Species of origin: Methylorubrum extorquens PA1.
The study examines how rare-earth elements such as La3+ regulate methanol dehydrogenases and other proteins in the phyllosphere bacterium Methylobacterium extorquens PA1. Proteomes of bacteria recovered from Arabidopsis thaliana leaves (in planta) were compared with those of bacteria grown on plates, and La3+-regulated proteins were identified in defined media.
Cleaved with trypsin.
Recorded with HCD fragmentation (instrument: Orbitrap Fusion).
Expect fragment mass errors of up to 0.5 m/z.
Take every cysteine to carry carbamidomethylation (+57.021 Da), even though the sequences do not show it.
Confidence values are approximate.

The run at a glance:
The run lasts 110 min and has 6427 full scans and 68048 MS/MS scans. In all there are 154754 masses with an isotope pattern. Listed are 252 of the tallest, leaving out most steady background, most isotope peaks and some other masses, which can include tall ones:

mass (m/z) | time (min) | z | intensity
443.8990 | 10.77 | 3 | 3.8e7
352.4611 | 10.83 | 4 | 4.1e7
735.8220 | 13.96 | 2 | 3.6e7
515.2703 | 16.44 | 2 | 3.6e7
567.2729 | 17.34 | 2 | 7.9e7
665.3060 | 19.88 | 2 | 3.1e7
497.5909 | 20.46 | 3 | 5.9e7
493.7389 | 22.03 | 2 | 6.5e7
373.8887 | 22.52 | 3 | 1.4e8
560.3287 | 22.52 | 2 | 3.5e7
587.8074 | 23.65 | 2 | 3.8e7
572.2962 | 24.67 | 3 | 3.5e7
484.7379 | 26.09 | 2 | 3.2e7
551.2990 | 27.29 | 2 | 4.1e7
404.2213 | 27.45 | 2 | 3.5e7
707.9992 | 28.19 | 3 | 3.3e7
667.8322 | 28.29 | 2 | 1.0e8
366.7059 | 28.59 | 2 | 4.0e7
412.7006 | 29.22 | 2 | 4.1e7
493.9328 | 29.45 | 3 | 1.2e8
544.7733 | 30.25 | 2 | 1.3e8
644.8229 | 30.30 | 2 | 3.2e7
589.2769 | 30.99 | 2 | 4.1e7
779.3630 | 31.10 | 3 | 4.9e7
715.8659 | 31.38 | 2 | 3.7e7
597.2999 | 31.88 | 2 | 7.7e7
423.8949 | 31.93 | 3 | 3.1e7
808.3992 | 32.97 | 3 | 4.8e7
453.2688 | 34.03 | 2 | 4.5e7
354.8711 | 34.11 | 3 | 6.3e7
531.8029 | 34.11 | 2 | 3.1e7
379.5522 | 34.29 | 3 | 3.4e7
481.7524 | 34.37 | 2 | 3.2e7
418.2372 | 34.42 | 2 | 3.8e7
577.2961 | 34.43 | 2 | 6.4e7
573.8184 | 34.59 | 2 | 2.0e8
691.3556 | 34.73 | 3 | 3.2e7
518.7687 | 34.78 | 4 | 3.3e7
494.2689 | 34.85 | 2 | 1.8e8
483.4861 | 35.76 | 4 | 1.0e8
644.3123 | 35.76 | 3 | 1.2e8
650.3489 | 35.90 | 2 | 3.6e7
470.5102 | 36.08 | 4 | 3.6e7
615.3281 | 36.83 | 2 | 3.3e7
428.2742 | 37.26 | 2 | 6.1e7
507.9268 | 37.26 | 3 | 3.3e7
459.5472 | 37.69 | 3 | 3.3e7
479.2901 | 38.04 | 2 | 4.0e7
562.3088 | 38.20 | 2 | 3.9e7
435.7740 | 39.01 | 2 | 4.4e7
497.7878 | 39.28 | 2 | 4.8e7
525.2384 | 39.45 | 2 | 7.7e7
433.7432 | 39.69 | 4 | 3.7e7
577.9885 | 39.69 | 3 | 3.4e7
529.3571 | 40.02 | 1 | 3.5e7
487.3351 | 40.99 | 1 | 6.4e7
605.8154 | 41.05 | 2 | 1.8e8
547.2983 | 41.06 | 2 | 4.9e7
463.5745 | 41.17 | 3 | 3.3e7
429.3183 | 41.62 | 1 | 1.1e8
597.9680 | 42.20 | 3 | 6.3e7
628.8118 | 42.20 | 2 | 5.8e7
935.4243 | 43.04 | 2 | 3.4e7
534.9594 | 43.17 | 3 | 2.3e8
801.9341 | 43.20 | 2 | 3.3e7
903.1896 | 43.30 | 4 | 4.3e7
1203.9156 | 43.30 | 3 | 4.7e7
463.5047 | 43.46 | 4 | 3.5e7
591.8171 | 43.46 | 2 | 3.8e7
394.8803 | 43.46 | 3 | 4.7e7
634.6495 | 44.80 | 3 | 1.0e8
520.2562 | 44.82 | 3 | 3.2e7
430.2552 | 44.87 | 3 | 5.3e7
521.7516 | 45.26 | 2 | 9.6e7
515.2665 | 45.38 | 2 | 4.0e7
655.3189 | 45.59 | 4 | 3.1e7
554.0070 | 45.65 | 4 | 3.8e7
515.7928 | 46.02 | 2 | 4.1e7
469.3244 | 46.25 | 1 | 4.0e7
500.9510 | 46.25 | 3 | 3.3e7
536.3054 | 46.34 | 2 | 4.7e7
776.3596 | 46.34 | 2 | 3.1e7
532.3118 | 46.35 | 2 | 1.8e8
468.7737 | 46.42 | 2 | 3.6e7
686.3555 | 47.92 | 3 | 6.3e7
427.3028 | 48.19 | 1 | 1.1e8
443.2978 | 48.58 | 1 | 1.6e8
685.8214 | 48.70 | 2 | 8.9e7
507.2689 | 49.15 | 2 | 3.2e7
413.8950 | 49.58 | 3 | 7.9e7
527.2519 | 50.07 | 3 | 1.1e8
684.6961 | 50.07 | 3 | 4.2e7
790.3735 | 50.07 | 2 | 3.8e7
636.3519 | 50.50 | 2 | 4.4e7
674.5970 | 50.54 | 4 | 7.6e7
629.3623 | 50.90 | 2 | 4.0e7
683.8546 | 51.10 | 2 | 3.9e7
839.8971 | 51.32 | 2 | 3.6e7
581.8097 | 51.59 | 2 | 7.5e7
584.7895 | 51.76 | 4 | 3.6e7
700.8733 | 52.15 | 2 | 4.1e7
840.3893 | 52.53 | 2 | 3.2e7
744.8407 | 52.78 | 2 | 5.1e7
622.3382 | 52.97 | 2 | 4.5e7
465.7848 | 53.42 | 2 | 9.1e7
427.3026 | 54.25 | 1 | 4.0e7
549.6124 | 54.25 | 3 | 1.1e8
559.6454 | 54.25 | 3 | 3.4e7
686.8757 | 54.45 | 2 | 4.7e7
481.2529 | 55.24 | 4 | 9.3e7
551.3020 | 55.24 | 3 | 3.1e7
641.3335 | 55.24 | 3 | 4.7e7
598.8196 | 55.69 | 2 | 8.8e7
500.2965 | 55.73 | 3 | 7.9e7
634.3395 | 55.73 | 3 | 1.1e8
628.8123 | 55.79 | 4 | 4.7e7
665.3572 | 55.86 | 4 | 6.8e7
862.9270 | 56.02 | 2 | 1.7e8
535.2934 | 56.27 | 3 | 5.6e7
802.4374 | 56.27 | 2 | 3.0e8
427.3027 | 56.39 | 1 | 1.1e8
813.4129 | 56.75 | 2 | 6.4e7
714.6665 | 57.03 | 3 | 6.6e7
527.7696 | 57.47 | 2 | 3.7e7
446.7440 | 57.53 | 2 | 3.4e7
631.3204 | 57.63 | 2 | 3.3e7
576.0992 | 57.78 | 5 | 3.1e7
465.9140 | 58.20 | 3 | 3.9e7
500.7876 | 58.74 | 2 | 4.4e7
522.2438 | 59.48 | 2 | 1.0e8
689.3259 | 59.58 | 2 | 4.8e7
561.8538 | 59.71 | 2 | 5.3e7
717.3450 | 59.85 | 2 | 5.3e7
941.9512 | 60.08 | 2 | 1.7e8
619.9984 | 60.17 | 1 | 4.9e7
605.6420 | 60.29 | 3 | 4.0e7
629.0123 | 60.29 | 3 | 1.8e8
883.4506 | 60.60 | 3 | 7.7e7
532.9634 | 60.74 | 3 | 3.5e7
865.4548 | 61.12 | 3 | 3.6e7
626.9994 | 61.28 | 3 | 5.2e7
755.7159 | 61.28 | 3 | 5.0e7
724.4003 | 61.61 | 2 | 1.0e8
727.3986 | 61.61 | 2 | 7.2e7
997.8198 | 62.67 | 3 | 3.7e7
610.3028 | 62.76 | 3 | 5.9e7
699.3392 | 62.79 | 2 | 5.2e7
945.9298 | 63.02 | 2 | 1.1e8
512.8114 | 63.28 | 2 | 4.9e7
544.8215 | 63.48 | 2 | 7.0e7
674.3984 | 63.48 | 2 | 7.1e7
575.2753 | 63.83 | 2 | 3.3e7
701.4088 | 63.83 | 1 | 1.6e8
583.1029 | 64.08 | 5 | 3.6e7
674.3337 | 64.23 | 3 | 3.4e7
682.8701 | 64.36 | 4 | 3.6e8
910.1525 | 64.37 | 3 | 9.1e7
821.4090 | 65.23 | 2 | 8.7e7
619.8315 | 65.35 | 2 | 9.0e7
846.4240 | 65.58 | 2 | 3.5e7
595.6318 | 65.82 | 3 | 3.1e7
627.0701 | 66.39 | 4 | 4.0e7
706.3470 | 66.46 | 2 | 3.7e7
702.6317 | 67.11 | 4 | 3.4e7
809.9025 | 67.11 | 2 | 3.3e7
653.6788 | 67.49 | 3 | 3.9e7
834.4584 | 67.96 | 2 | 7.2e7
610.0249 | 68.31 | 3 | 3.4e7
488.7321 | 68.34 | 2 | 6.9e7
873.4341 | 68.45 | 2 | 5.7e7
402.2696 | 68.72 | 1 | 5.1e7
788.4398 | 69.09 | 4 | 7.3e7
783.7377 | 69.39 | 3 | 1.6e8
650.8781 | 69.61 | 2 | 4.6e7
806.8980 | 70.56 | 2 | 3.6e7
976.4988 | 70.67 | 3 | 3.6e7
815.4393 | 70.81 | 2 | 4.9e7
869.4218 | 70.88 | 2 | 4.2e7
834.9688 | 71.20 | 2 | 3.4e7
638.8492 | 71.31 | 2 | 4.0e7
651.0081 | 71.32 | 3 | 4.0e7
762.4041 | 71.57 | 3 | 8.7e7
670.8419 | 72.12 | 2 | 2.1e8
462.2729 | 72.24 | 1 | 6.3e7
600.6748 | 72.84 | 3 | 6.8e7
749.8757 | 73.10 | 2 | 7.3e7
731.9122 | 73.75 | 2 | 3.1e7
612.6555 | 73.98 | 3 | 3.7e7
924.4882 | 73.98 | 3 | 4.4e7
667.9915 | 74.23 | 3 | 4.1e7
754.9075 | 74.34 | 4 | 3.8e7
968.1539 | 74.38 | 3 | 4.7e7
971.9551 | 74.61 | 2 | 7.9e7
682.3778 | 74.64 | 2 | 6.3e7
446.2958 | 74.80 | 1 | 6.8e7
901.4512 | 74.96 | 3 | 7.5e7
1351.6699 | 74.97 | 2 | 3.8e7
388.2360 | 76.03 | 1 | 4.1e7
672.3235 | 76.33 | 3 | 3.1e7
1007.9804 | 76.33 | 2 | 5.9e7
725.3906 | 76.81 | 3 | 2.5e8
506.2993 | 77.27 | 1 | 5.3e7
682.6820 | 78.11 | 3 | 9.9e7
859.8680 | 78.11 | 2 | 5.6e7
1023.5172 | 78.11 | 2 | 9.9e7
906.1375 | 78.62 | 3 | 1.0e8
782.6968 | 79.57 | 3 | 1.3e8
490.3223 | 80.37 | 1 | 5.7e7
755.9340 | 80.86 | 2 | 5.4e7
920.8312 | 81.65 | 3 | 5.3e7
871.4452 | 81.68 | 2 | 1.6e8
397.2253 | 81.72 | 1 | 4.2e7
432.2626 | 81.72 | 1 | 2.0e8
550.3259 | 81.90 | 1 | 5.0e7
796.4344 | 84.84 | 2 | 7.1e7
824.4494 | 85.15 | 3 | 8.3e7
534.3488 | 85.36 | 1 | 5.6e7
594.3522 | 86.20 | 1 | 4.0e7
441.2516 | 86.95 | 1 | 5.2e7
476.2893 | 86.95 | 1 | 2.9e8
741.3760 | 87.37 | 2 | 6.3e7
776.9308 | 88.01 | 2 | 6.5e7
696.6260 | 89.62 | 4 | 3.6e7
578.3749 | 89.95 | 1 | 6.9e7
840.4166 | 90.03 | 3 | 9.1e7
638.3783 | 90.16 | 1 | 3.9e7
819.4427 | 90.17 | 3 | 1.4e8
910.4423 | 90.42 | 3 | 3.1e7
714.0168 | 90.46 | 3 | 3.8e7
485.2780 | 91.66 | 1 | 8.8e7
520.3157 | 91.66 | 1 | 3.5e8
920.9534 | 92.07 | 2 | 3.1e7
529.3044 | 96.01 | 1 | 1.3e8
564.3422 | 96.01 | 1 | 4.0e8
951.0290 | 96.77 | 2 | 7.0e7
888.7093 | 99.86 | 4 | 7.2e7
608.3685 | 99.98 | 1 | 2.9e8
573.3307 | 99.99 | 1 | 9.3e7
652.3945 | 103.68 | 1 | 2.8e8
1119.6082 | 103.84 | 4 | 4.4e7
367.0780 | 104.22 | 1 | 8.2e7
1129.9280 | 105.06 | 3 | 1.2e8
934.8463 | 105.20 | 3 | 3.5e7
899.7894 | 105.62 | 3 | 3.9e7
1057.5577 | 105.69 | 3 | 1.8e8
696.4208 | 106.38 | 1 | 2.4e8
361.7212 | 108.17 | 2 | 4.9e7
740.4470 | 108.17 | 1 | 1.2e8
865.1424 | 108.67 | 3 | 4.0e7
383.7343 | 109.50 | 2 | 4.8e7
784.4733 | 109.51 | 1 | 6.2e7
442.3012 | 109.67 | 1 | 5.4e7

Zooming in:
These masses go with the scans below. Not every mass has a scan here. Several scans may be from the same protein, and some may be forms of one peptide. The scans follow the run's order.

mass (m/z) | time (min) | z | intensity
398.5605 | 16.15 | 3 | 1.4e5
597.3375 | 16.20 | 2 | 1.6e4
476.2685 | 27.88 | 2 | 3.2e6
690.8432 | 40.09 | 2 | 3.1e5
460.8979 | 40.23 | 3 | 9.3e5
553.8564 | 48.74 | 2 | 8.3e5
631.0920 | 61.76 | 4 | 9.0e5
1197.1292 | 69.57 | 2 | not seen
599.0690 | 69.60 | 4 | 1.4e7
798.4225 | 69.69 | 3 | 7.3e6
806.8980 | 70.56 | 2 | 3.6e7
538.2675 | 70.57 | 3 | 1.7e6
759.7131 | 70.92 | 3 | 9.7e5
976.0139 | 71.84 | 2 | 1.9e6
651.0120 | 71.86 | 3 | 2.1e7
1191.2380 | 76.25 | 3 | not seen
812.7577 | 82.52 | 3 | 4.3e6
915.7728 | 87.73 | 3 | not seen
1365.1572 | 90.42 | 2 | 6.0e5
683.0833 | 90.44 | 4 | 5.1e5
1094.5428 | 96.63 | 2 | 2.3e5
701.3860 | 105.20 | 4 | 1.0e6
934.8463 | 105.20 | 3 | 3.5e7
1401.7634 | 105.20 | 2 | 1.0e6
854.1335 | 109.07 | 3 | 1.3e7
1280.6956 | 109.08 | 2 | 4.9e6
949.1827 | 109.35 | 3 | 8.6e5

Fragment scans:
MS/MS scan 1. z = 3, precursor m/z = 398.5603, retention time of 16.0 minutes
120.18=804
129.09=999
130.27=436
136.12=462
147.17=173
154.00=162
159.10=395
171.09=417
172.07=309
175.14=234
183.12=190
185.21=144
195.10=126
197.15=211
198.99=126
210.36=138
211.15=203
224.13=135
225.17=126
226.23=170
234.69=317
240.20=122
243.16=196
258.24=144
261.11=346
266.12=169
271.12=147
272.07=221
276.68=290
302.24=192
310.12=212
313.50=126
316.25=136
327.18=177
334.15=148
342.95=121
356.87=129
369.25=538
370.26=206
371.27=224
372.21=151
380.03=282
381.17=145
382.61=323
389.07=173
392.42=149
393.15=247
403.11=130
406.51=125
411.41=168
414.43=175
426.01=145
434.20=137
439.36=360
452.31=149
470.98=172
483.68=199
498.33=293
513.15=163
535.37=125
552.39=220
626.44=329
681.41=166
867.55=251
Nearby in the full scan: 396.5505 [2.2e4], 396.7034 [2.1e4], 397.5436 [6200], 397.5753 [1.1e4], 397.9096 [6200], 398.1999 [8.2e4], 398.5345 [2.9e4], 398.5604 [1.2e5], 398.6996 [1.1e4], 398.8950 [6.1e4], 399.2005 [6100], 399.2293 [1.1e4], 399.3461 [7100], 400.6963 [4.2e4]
Ions assigned:
ion	m/z
y1	147.17
y2	261.11
y4	552.39
y4^2+	276.68
y5	681.41
y6	867.55
y6^2+	434.20
b3	327.18
y1-H2O	129.09
y2-H2O	243.16
y3-H2O	371.27
Y immonium	136.12
W immonium	159.10
Call: KVVWEYKNK
ID confidence: 0.99
From: Dehydrogenase (BK022_18175, A0A1S1P2Q2, Methylorubrum extorquens)

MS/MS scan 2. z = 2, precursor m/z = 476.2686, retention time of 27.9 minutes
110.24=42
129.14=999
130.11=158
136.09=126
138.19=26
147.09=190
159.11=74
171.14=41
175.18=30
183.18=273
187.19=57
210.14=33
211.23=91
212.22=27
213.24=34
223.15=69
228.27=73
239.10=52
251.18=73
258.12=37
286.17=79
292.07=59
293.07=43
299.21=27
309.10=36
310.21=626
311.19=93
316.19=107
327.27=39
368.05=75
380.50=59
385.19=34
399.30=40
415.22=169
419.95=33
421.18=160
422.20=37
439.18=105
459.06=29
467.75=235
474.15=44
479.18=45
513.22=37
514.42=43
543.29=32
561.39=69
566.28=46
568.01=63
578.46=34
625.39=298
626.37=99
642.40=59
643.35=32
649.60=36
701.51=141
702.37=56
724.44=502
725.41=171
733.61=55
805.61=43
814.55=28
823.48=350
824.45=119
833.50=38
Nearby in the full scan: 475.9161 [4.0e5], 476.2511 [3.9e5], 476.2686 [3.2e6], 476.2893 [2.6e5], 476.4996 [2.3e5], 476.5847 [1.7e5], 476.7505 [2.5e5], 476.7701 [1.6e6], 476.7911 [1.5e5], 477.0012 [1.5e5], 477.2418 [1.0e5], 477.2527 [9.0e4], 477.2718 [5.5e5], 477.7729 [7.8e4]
Relative to scan 1, this peptide measures about 242.14 Da lighter. Recurring here: scan 1's b3 and y1. Shifted by that mass: that scan's y4 to 310.21 (y2 here), y5 to 439.18 (y3 here).
Ions assigned:
ion	m/z
y1	147.09
y2	310.21
y3	439.18
y5	724.44
y6	823.48
b2	228.27
b3	327.27
b4	513.22
b5	642.40
y1-H2O	129.14
y3-H2O	421.18
b2-H2O	210.14
b2-NH3	211.23
a3	299.21
y4 or b5-NH3	625.39
Y immonium	136.09
W immonium	159.11
b5 M+1	643.35
y5 M+1	725.41
y6 M+1	824.45
Call: KVVWEYK
ID confidence: 0.99
From: Dehydrogenase (BK022_18175, A0A1S1P2Q2, Methylorubrum extorquens)

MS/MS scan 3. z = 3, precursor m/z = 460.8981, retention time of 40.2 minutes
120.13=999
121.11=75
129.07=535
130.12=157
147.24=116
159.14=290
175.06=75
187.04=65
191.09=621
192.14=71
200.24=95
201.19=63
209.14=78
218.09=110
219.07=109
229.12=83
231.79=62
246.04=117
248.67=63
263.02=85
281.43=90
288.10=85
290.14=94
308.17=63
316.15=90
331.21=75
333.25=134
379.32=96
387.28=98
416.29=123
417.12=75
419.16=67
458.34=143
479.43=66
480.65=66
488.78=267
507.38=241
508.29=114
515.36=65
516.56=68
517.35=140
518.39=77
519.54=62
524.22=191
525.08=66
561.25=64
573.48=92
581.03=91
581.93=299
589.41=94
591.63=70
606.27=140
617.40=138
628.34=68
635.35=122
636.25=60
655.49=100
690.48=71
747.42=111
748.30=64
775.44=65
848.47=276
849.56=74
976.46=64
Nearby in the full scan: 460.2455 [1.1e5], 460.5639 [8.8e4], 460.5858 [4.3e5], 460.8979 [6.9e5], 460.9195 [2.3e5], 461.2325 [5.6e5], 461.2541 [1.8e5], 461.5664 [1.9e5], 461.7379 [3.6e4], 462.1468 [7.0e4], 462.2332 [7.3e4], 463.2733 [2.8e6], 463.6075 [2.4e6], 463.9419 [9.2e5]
Ions assigned:
ion	m/z
y1	147.24
y2	333.25
y4	561.25
y4^2+	281.43
y5	690.48
y6	747.42
y7	848.47
y8	976.46
y8^2+	488.78
y10^2+	581.93
y11^2+	655.49
y1-H2O	129.07
b4-H2O	387.28
a2	191.09
b3-H2O or y2-NH3	316.15
F immonium	120.13
W immonium	159.14
y6 M+1	748.30
y7 M+1	849.56
Call: AFDAKTGEEVWK
ID confidence: 0.99
From: Dehydrogenase (BK022_18175, A0A1S1P2Q2, Methylorubrum extorquens)

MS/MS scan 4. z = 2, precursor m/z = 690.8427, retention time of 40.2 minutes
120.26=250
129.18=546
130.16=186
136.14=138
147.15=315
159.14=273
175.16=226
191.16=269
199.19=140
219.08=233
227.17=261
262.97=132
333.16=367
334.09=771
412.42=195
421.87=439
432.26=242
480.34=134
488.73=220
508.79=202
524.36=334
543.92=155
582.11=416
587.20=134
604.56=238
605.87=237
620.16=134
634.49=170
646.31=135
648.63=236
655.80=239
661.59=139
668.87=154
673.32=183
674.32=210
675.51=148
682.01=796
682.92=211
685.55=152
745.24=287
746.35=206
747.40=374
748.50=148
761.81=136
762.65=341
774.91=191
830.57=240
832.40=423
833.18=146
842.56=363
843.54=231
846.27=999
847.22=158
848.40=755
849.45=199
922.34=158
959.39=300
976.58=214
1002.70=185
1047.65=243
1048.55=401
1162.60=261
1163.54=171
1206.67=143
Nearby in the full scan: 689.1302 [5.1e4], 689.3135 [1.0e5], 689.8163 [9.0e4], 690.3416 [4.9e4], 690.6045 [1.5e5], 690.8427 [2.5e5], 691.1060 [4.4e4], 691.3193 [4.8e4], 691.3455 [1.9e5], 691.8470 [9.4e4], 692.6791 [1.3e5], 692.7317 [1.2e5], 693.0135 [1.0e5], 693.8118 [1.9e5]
Same neutral mass as scan 3, at another charge and at about the same time. The peaks in common include scan 3's y1, y2, y6, y7, y8, y8^2+ and y10^2+.
Ions assigned:
ion	m/z
y1	147.15
y2	333.16
y3	432.26
y6	747.40
y7	848.40
y8	976.58
y8^2+	488.73
y9	1047.65
y9^2+	524.36
y10	1162.60
y10^2+	582.11
b2	219.08
b3	334.09
b10	1048.55
y1-H2O	129.18
b7-NH3	674.32
a2	191.16
b7-H2O or y5-NH3	673.32
p-H2O^2+	682.01
W immonium	159.14
y6 M+1	748.50
y7 M+1	849.45
y10 M+1	1163.54
Call: AFDAKTGEEVWK
ID confidence: 0.99
From: Dehydrogenase (BK022_18175, A0A1S1P2Q2, Methylorubrum extorquens)

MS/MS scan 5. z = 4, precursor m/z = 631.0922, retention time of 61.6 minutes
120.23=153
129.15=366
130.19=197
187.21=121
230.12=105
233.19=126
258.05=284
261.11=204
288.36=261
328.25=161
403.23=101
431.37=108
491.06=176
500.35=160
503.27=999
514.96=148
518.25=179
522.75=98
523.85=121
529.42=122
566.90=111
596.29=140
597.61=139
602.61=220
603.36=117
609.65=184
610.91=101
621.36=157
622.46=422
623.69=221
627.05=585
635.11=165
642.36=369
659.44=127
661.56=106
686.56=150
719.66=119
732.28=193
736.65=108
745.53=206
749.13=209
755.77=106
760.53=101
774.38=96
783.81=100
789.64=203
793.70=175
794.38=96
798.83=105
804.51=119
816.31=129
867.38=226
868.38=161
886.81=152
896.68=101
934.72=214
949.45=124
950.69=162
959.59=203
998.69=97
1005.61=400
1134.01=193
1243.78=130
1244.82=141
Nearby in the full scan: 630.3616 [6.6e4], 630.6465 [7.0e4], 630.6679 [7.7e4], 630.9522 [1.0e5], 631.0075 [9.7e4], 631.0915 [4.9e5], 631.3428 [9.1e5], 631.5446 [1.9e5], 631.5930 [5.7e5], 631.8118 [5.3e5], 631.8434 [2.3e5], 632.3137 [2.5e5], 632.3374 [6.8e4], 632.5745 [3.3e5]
Ions assigned:
ion	m/z
y11^2+	622.46
y12^2+	686.56
y14^2+	793.70
y14^3+	529.42
y18^2+	959.59
y21^3+	755.77
b5	491.06
b8	732.28
b18^2+	934.72
b12-H2O^2+	566.90
b3^2+ or y1-H2O	129.15
Call: KGAAYLGAGFTIKPTFEDHIGSLK
ID confidence: 0.99
From: Dehydrogenase (BK022_18175, A0A1S1P2Q2, Methylorubrum extorquens)

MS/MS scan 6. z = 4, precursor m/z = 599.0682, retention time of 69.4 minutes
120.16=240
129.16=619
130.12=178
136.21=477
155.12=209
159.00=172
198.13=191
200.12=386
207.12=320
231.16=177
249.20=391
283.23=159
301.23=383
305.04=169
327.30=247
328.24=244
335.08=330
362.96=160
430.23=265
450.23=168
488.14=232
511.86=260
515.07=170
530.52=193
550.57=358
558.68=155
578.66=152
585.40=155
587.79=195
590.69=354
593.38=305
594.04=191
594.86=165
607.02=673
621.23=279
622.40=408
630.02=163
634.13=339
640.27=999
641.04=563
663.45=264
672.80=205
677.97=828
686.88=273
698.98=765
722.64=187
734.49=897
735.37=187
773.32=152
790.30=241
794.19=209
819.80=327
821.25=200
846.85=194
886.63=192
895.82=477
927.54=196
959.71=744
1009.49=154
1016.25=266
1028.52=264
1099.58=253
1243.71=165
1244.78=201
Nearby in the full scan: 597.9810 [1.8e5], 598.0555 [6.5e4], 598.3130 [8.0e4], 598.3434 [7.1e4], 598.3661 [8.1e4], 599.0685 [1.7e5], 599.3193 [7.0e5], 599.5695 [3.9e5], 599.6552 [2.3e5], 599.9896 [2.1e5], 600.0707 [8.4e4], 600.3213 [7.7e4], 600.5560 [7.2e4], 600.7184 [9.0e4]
Ions assigned:
ion	m/z
y11	1243.71
y11^2+	622.40
y15^3+	578.66
y16^2+	895.82
y17^3+	621.23
y18^2+	959.71
y18^3+	640.27
y19^2+	1016.25
y19^3+	677.97
b2	129.16
b3	200.12
b11^2+	511.86
y9-NH3	1028.52
y16-H2O^2+	886.63
b9-H2O	790.30
F immonium	120.16
Y immonium	136.21
Call: GAAYLGAGFTIKPTFEDHIGSLK
ID confidence: 0.99
From: Dehydrogenase (BK022_18175, A0A1S1P2Q2, Methylorubrum extorquens)

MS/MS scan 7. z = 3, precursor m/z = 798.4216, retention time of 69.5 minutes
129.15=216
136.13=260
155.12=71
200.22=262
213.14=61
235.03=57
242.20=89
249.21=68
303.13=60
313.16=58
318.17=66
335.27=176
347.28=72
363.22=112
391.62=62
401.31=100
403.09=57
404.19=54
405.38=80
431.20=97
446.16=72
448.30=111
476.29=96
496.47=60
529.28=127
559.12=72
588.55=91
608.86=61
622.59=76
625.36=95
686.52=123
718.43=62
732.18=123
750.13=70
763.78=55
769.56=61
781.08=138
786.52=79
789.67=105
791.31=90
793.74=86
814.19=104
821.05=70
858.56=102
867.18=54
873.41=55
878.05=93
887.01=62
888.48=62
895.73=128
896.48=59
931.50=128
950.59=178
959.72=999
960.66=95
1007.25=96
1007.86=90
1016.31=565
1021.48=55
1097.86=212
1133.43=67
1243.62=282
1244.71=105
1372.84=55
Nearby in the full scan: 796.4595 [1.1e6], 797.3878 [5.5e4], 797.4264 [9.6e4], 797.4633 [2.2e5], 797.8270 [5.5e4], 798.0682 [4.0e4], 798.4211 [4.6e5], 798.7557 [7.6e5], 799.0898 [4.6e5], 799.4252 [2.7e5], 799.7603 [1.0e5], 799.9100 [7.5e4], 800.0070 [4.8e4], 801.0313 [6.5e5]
Same neutral mass as scan 6, at another charge and at about the same time. The peaks in common include that scan's b2, b3, y11, y11^2+, y16^2+, y18^2+ and y19^2+.
Ions assigned:
ion	m/z
y3	347.28
y7	769.56
y11	1243.62
y11^2+	622.59
y12^2+	686.52
y14^2+	793.74
y15^2+	867.18
y16^2+	895.73
y18^2+	959.72
y19^2+	1016.31
y20^2+	1097.86
y20^3+	732.18
y21^2+	1133.43
b2	129.15
b3	200.22
b4	363.22
b5	476.29
y2-H2O	242.20
y18-H2O^2+	950.59
y19-H2O^2+	1007.25
a4	335.27
a5	448.30
Y immonium	136.13
y11 M+1	1244.71
Call: GAAYLGAGFTIKPTFEDHIGSLK
ID confidence: 0.99
From: Dehydrogenase (BK022_18175, A0A1S1P2Q2, Methylorubrum extorquens)

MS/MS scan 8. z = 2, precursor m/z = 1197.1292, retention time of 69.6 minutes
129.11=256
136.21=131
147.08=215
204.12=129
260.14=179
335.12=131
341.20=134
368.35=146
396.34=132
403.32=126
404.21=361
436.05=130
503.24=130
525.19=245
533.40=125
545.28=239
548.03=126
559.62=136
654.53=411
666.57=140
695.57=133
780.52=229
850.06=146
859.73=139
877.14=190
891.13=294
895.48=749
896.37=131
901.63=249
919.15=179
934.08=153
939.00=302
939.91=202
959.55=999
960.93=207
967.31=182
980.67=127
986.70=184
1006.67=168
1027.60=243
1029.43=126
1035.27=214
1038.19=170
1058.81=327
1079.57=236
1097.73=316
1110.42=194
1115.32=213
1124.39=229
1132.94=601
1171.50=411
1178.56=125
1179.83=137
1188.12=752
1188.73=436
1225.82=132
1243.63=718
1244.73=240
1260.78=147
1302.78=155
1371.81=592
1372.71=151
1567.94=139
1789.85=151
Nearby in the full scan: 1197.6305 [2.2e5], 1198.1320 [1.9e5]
Same neutral mass as scan 6, at another charge and at about the same time. The peaks in common include scan 6's b2, y11, y16^2+ and y18^2+.
Ions assigned:
ion	m/z
y1	147.08
y2	260.14
y4	404.21
y6	654.53
y11	1243.63
y12	1371.81
y16	1789.85
y16^2+	895.48
y18^2+	959.55
y20^2+	1097.73
y21^2+	1132.94
b2	129.11
b6	533.40
b18^2+	939.00
y9-H2O	1027.60
y14-H2O	1567.94
a4	335.12
a9	780.52
b22^2+ or y21-H2O^2+	1124.39
p-H2O^2+	1188.12
Y immonium	136.21
y11 M+1	1244.73
y12 M+1	1372.71
Call: GAAYLGAGFTIKPTFEDHIGSLK
ID confidence: 0.99
From: Dehydrogenase (BK022_18175, A0A1S1P2Q2, Methylorubrum extorquens)

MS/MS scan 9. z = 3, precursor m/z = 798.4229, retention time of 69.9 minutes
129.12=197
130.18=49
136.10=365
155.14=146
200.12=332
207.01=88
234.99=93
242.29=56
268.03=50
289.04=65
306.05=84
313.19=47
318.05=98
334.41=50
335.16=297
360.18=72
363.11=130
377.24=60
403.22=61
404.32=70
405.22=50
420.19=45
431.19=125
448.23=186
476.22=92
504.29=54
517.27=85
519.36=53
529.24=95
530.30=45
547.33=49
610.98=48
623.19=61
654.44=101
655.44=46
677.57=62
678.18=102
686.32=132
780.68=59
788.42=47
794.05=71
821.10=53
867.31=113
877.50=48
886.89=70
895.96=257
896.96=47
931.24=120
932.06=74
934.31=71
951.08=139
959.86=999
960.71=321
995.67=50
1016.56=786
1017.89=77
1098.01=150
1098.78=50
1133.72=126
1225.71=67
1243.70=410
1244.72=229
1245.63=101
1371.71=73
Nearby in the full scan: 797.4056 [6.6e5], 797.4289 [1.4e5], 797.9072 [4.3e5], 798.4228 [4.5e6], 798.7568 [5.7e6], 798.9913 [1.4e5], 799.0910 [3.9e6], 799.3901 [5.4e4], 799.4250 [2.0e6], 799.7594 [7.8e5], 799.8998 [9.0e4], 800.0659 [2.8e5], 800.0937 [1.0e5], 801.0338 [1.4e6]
The same neutral mass as scan 8, in a different charge state and at about the same time. Shared peaks include that scan's b2, y4, y6, y11, y12, y16^2+, y18^2+ and y20^2+.
Ions assigned:
ion	m/z
y4	404.32
y5	517.27
y6	654.44
y11	1243.70
y12	1371.71
y12^2+	686.32
y15^2+	867.31
y16^2+	895.96
y17^2+	931.24
y18^2+	959.86
y20^2+	1098.01
b2	129.12
b3	200.12
b4	363.11
b5	476.22
b19^2+	995.67
y2-H2O	242.29
y11-H2O	1225.71
a4	335.16
a5	448.23
Y immonium	136.10
y6 M+1	655.44
y11 M+1	1244.72
Call: GAAYLGAGFTIKPTFEDHIGSLK
ID confidence: 0.99
From: Dehydrogenase (BK022_18175, A0A1S1P2Q2, Methylorubrum extorquens)

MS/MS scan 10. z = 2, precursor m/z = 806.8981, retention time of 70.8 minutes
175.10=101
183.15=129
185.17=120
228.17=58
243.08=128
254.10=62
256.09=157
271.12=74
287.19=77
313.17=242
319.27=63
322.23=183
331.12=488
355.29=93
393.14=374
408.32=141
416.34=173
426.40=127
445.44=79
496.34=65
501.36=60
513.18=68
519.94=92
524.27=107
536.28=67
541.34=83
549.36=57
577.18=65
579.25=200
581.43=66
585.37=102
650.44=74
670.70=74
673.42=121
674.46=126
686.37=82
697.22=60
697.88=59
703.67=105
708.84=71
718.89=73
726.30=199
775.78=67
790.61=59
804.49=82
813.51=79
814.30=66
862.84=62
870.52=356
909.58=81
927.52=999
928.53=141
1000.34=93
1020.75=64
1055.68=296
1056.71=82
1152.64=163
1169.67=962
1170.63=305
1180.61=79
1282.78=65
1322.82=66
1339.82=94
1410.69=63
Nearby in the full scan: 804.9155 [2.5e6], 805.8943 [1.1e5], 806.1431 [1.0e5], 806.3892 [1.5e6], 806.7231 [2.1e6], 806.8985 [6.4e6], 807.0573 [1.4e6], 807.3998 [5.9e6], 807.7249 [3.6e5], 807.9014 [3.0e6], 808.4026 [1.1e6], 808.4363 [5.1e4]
Ions assigned:
ion	m/z
y2	322.23
y3	393.14
y4	579.25
y6	813.51
y7	870.52
y8	927.52
y9	1055.68
y10	1169.67
y10^2+	585.37
y11	1282.78
y12	1339.82
y12^2+	670.70
b4	331.12
b7	686.37
y8-H2O	909.58
y10-NH3	1152.64
b2-H2O	185.17
b3-H2O	256.09
b4-H2O	313.17
b5-H2O	426.40
b6-NH3	541.34
a5	416.34
y1 or a2	175.10
y5 or b8-NH3	726.30
y8 M+1	928.53
y9 M+1	1056.71
y10 M+1	1170.63
Call: TTAGINQGGSFWAFR
ID confidence: 0.99
From: Dehydrogenase (BK022_18175, A0A1S1P2Q2, Methylorubrum extorquens)

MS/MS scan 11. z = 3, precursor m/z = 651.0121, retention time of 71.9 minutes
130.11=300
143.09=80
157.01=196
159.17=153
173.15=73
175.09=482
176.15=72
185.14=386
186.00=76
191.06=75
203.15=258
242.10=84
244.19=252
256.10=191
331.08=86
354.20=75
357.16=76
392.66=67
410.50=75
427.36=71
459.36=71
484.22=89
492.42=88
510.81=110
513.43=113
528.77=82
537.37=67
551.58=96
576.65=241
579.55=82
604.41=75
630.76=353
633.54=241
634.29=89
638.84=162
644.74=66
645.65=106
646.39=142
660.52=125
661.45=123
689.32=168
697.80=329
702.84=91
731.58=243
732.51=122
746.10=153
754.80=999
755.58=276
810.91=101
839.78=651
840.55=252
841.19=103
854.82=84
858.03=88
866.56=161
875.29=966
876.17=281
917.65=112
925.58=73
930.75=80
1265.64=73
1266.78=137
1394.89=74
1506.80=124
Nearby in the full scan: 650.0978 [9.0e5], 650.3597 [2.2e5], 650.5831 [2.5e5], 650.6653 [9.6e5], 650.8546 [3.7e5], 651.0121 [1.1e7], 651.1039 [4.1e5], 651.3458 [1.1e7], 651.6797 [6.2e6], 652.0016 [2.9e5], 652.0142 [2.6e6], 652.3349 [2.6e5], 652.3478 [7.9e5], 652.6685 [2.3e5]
Relative to scan 10, this peptide measures about 338.23 Da heavier. Shifted by that mass, divided by the ion's charge: scan 10's y2 to 660.52 (y5 here), y3 to 731.58 (y6 here), y4 to 917.65 (y7 here), y8 to 1265.64 (y11 here), y10^2+ to 754.80 (y13^2+ here).
Ions assigned:
ion	m/z
y2	244.19
y3	357.16
y4	513.43
y5	660.52
y6	731.58
y7	917.65
y9^2+	576.65
y11	1265.64
y11^2+	633.54
y12^2+	697.80
y13^2+	754.80
y14^2+	810.91
y15^2+	839.78
y16^2+	875.29
y17^2+	925.58
b2	203.15
b13^2+	646.39
b16^2+	854.82
y1-NH3	130.11
b2-H2O	185.14
b3-H2O	256.10
a2	175.09
b4 or y5^2+	331.08
W immonium	159.17
y6 M+1	732.51
Call: TTAGINQGGSFWAFRLPK
ID confidence: 0.99
From: Dehydrogenase (BK022_18175, A0A1S1P2Q2, Methylorubrum extorquens)

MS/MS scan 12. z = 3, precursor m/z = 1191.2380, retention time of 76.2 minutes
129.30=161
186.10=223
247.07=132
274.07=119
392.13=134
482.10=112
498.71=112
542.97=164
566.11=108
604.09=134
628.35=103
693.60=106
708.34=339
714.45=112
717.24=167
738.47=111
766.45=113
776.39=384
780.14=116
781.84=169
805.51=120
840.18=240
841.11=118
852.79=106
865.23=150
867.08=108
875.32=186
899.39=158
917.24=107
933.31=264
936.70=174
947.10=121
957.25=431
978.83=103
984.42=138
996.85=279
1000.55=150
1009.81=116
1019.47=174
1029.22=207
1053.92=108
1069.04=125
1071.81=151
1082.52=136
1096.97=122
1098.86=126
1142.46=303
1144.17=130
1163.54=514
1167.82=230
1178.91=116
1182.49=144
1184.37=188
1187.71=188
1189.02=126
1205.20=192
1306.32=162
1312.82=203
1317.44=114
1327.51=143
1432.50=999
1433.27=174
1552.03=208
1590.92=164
Ions assigned: no ion series assigned
Call: unknown

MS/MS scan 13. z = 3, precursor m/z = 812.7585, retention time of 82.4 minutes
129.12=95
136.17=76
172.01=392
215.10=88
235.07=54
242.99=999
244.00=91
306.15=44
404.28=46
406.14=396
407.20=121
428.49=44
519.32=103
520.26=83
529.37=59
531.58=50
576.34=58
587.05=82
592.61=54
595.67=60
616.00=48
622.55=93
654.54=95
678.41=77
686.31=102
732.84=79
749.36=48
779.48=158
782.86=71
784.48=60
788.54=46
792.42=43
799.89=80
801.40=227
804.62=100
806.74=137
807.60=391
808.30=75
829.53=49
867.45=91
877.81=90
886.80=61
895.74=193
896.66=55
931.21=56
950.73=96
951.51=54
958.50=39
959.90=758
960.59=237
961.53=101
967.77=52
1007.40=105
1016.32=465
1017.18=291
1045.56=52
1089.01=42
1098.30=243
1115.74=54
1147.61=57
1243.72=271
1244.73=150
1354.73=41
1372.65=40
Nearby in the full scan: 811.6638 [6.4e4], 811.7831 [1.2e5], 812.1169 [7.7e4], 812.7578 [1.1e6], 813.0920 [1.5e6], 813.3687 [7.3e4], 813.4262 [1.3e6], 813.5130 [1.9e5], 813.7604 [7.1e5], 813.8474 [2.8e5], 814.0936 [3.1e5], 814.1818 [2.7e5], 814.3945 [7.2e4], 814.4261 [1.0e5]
Relative to scan 9, this peptide measures about 43.01 Da heavier. Recurring here: that scan's y4, y6, y11, y15^2+, y16^2+, y17^2+ and y18^2+. Shifted by that mass: scan 9's b2 to 172.01, b3 to 242.99, b4 to 406.14, b5 to 519.32.
Ions assigned:
ion	m/z
y4	404.28
y6	654.54
y11	1243.72
y11^2+	622.55
y14^3+	529.37
y15^2+	867.45
y16^2+	895.74
y17^2+	931.21
y18^2+	959.90
y19^2+	1016.32
y22^3+	779.48
b2	172.01
b3	242.99
b4	406.14
b5	519.32
b6	576.34
b18^2+	960.59
y1-H2O	129.12
y12-NH3	1354.73
y14-H2O^2+	784.48
y18-H2O^2+	950.73
a3	215.10
b8-H2O or y12^2+	686.31
p-H2O^3+	806.74
Y immonium	136.17
b4 M+1	407.20
y11 M+1	1244.73
Call: [Carbamyl]-GAAYLGAGFTIKPTFEDHIGSLK
ID confidence: 0.85
Close rivals: something unlisted, probability 0.15
From: Dehydrogenase (BK022_18175, A0A1S1P2Q2, Methylorubrum extorquens)

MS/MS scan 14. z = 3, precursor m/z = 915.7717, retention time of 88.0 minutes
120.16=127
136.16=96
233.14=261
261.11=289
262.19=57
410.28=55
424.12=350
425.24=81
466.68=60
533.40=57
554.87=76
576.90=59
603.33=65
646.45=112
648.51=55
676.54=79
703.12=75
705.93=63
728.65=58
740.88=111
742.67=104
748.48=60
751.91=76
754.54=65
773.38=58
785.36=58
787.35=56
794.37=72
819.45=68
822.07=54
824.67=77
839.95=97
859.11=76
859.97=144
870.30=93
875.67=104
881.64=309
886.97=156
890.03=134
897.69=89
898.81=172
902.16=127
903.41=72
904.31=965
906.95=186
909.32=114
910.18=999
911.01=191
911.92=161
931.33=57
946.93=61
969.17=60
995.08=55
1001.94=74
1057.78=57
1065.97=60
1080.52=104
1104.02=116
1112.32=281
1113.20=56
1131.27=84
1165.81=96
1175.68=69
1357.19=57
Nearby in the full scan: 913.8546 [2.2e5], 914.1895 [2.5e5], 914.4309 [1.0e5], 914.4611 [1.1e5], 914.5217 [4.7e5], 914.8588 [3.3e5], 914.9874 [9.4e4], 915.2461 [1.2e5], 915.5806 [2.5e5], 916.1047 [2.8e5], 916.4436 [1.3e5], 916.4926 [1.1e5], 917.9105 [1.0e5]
Ions assigned:
ion	m/z
y6	748.48
y14^2+	898.81
y18^2+	1112.32
b2	261.11
b3	424.12
b10-H2O	1175.68
a2	233.14
p-H2O^3+	910.18
F immonium	120.16
Y immonium	136.16
b3 M+1	425.24
Call: LFYVPSNEWGM[Oxidation]DLWNEPVNYKK
ID confidence: 0.45
Close rivals: LFYVPSNEWGM[Oxidation]DIWNEPVNYKK, probability 0.45
From: Dehydrogenase (BK022_18175, A0A1S1P2Q2, Methylorubrum extorquens)

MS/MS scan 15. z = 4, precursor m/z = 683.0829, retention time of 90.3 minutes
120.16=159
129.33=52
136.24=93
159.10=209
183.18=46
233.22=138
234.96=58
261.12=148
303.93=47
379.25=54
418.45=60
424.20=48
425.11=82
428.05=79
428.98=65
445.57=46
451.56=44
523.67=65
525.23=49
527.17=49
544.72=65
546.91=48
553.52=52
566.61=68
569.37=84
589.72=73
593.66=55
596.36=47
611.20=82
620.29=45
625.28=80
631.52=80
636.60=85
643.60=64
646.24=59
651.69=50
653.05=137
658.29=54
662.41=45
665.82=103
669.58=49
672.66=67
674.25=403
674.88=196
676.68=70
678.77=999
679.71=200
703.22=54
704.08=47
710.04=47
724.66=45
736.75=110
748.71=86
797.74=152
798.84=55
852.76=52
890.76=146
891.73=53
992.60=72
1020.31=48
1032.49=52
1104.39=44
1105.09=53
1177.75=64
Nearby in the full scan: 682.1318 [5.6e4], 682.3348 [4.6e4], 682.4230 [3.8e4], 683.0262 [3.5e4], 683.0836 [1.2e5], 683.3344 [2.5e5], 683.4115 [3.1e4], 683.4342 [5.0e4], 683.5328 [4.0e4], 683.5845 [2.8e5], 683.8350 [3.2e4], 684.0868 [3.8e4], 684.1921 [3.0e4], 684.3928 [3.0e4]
Ions assigned:
ion	m/z
y6	748.71
y9	1177.75
y13^2+	797.74
y14^2+	890.76
y18^3+	736.75
b2	261.12
b3	424.20
b5	620.29
a2	233.22
p-H2O^4+	678.77
F immonium	120.16
Y immonium	136.24
W immonium	159.10
Call: LFYVPSNEWGMDLWNEPVNYKK
ID confidence: 0.50
Close rivals: LFYVPSNEWGMDIWNEPVNYKK, probability 0.50
From: Dehydrogenase (BK022_18175, A0A1S1P2Q2, Methylorubrum extorquens)

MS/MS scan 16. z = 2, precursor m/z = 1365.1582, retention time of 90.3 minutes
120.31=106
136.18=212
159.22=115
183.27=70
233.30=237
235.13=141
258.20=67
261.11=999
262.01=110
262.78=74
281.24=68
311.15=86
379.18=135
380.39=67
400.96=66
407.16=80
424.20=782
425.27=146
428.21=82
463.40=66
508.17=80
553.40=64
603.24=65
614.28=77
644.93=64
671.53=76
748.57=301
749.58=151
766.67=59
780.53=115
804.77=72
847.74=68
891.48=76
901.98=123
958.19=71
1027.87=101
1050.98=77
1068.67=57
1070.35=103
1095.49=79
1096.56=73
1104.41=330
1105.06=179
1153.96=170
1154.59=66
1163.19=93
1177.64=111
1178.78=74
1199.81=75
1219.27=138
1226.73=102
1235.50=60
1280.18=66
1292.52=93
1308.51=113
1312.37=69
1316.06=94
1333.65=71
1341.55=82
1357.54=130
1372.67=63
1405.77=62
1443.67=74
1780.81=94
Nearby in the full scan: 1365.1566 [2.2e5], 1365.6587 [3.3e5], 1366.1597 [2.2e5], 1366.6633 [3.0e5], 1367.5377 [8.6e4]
Ions assigned:
ion	m/z
y6	748.57
y9	1177.64
y11	1405.77
y18^2+	1104.41
y19^2+	1153.96
y21^2+	1308.51
b2	261.11
b3	424.20
y2-NH3	258.20
b3-NH3	407.16
a2	233.30
F immonium	120.31
Y immonium	136.18
W immonium	159.22
b3 M+1	425.27
y6 M+1	749.58
y9 M+1	1178.78
Call: LFYVPSNEWGMDLWNEPVNYKK
ID confidence: 0.45
Close rivals: LFYVPSNEWGMDIWNEPVNYKK, probability 0.45
From: Dehydrogenase (BK022_18175, A0A1S1P2Q2, Methylorubrum extorquens)

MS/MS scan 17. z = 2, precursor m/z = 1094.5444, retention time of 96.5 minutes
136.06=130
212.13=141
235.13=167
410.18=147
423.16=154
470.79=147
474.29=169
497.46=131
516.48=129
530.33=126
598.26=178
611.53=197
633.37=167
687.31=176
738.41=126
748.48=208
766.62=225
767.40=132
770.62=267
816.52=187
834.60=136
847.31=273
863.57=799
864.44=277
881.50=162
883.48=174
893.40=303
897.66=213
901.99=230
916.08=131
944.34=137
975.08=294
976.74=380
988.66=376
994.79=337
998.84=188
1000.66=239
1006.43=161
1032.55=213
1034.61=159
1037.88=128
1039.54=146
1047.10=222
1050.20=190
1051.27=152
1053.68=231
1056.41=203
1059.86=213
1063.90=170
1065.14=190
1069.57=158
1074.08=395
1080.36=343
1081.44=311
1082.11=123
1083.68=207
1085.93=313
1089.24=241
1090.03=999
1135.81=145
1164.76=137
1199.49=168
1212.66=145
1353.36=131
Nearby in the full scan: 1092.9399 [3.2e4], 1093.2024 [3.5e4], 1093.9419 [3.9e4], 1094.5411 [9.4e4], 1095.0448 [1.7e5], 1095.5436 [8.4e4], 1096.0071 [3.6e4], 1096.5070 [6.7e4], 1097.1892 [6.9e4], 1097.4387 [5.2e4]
Ions assigned:
ion	m/z
y7	766.62
y8	863.57
y9	976.74
y10	1090.03
b9	1000.66
b11	1212.66
y7-H2O	748.48
b8-H2O	883.48
p-H2O^2+	1085.93
y8 M+1	864.44
Call: TDPNEQESVVLLPDLDGIHP
ID confidence: 0.90
From: Cupin (BK022_09470, A0A1S1P6N2, Methylorubrum extorquens)

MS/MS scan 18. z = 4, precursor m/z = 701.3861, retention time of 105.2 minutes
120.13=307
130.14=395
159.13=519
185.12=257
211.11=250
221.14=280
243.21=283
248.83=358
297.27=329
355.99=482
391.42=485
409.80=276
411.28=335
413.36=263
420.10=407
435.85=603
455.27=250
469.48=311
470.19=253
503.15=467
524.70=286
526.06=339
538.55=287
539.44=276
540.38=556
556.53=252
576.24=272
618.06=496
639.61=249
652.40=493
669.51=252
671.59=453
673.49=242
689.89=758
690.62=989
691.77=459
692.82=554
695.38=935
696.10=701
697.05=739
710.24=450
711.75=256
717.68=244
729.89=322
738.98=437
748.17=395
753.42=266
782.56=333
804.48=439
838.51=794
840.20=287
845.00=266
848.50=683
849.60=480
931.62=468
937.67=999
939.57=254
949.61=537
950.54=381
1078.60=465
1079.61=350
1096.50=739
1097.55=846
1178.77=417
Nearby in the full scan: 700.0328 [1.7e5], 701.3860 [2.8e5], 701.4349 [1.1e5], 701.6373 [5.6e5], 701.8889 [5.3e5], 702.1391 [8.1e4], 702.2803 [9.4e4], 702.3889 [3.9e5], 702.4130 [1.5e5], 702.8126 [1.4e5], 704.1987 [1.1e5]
Ions assigned:
ion	m/z
y6	690.62
y8	848.50
y9	949.61
y10	1096.50
y13^2+	711.75
b2	243.21
b4	411.28
b6^2+	355.99
b7^2+	391.42
b8	838.51
b8^2+	420.10
b9	937.67
b9^2+	469.48
b10^2+	526.06
b15^2+	748.17
b16^2+	804.48
y6-NH3	673.49
b17-H2O^2+	845.00
a7	753.42
b11^2+ or y5-NH3	576.24
p-H2O^4+	697.05
F immonium	120.13
W immonium	159.13
y6 M+1	691.77
y8 M+1	849.60
y9 M+1	950.54
Call: NKAPLWAGVLTTAGNLVFTGTPEGFLK
ID confidence: 0.99
From: Dehydrogenase (BK022_18175, A0A1S1P2Q2, Methylorubrum extorquens)

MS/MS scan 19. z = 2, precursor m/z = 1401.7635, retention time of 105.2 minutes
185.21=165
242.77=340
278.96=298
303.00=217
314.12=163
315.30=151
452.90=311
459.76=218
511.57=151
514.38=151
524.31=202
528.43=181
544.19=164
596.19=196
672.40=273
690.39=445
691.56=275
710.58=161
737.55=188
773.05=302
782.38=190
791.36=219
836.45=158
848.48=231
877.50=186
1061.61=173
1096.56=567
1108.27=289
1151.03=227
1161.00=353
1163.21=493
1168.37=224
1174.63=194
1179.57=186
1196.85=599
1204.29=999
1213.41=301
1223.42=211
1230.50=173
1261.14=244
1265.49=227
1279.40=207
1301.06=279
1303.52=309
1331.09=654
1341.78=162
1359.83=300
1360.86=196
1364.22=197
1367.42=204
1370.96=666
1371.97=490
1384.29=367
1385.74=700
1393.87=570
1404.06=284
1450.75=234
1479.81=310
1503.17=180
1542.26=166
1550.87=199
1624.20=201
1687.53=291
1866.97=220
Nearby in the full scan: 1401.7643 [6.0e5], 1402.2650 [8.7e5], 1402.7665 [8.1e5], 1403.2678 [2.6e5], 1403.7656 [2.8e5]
Same neutral mass as scan 18, at another charge and at about the same time. Shared peaks include that scan's y6, y8 and y10.
Ions assigned:
ion	m/z
y6	690.39
y7	791.36
y8	848.48
y10	1096.56
y14	1479.81
y15	1550.87
y23^2+	1196.85
b3	314.12
b5	524.31
b6	710.58
y6-H2O	672.40
Call: NKAPLWAGVLTTAGNLVFTGTPEGFLK
ID confidence: 0.90
From: Dehydrogenase (BK022_18175, A0A1S1P2Q2, Methylorubrum extorquens)

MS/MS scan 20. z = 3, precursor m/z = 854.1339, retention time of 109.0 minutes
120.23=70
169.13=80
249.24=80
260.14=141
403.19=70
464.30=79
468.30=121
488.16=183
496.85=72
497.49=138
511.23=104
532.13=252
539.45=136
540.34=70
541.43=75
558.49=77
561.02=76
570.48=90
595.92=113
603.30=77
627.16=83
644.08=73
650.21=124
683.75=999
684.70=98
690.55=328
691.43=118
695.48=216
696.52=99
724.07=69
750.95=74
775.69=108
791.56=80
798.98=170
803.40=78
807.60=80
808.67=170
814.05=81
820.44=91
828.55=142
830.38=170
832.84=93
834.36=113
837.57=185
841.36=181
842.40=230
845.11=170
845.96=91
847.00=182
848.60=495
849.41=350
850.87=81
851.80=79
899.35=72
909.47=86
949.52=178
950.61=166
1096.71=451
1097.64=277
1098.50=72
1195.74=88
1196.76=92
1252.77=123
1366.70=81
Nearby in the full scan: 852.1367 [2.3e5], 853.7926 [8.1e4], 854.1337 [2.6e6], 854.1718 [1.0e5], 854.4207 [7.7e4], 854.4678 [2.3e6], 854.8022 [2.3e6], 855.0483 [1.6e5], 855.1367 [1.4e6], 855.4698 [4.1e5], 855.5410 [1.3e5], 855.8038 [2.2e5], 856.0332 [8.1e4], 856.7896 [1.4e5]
Compared with scan 19, this peptide measures about 242.13 Da lighter. Recurring here: that scan's y6, y7, y8, y10 and y23^2+. Moved by the same mass: that scan's b6 to 468.30 (b4 here).
Ions assigned:
ion	m/z
y4	464.30
y6	690.55
y7	791.56
y8	848.60
y9	949.52
y10	1096.71
y11	1195.74
y23^2+	1196.76
b2	169.13
b4	468.30
b5	539.45
b7	695.48
b8	808.67
b11^2+	541.43
b13	1252.77
b13^2+	627.16
b14^2+	683.75
b12-H2O^2+	561.02
b15-H2O^2+	724.07
F immonium	120.23
y6 M+1	691.43
b7 M+1	696.52
y8 M+1	849.41
y10 M+1	1097.64
Call: APLWAGVLTTAGNLVFTGTPEGFLK
ID confidence: 0.99
From: Dehydrogenase (BK022_18175, A0A1S1P2Q2, Methylorubrum extorquens)

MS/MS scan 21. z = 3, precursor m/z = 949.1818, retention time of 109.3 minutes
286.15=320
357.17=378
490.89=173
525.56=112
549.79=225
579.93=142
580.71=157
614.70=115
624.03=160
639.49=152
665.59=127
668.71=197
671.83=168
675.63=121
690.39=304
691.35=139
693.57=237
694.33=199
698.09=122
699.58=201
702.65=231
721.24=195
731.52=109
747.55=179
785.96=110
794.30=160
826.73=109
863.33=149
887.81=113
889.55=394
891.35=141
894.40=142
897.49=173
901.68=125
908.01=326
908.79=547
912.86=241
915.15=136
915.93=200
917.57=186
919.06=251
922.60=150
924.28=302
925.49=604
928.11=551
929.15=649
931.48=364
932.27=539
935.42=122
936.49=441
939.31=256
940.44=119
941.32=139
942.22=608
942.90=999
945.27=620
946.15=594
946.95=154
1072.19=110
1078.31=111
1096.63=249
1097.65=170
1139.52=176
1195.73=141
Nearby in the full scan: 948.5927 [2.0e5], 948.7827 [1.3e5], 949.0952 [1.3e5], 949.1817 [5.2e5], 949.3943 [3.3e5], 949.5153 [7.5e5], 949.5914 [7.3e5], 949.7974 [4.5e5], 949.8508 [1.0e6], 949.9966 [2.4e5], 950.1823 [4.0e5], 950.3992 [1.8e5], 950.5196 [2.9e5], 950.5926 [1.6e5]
Ions assigned: no ion series assigned
Call: unknown

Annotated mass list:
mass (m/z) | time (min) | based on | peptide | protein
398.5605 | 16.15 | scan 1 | KVVWEYKNK | Dehydrogenase (A0A1S1P2Q2)
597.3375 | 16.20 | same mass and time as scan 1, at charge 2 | KVVWEYKNK | Dehydrogenase (A0A1S1P2Q2)
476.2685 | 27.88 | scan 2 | KVVWEYK | Dehydrogenase (A0A1S1P2Q2)
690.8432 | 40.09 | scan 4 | AFDAKTGEEVWK | Dehydrogenase (A0A1S1P2Q2)
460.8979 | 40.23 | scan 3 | AFDAKTGEEVWK | Dehydrogenase (A0A1S1P2Q2)
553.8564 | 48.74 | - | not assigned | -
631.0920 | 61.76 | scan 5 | KGAAYLGAGFTIKPTFEDHIGSLK | Dehydrogenase (A0A1S1P2Q2)
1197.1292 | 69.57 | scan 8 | GAAYLGAGFTIKPTFEDHIGSLK | Dehydrogenase (A0A1S1P2Q2)
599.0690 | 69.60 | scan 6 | GAAYLGAGFTIKPTFEDHIGSLK | Dehydrogenase (A0A1S1P2Q2)
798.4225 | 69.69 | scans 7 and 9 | GAAYLGAGFTIKPTFEDHIGSLK | Dehydrogenase (A0A1S1P2Q2)
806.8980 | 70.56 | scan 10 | TTAGINQGGSFWAFR | Dehydrogenase (A0A1S1P2Q2)
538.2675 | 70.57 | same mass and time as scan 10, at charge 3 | TTAGINQGGSFWAFR | Dehydrogenase (A0A1S1P2Q2)
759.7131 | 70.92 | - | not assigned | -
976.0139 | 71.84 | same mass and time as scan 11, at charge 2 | TTAGINQGGSFWAFRLPK | Dehydrogenase (A0A1S1P2Q2)
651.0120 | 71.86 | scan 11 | TTAGINQGGSFWAFRLPK | Dehydrogenase (A0A1S1P2Q2)
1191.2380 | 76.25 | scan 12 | not assigned | -
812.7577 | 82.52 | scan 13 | [Carbamyl]-GAAYLGAGFTIKPTFEDHIGSLK | Dehydrogenase (A0A1S1P2Q2)
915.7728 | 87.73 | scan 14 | LFYVPSNEWGM[Oxidation]DLWNEPVNYKK (I or L uncertain) | Dehydrogenase (A0A1S1P2Q2)
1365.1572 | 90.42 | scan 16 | LFYVPSNEWGMDLWNEPVNYKK (I or L uncertain) | Dehydrogenase (A0A1S1P2Q2)
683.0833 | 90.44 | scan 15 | LFYVPSNEWGMDLWNEPVNYKK (I or L uncertain) | Dehydrogenase (A0A1S1P2Q2)
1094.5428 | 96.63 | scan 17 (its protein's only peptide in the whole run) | TDPNEQESVVLLPDLDGIHP | Cupin (A0A1S1P6N2) (rests on one peptide)
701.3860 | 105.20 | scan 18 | NKAPLWAGVLTTAGNLVFTGTPEGFLK | Dehydrogenase (A0A1S1P2Q2)
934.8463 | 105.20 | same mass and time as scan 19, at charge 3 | NKAPLWAGVLTTAGNLVFTGTPEGFLK | Dehydrogenase (A0A1S1P2Q2)
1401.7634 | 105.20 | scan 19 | NKAPLWAGVLTTAGNLVFTGTPEGFLK | Dehydrogenase (A0A1S1P2Q2)
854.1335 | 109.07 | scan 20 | APLWAGVLTTAGNLVFTGTPEGFLK | Dehydrogenase (A0A1S1P2Q2)
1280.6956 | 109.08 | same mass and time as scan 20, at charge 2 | APLWAGVLTTAGNLVFTGTPEGFLK | Dehydrogenase (A0A1S1P2Q2)
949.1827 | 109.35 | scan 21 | not assigned | -

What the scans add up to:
- Scans 1, 2, 3, 4, 5, 6, 7, 8, 9, 10, 11, 13, 14, 15, 16, 18, 19 and 20: 10 peptides of Dehydrogenase (BK022_18175, A0A1S1P2Q2, Methylorubrum extorquens). These scans cover residues 426-470, 478-523 and 565-582 of its 587 residues.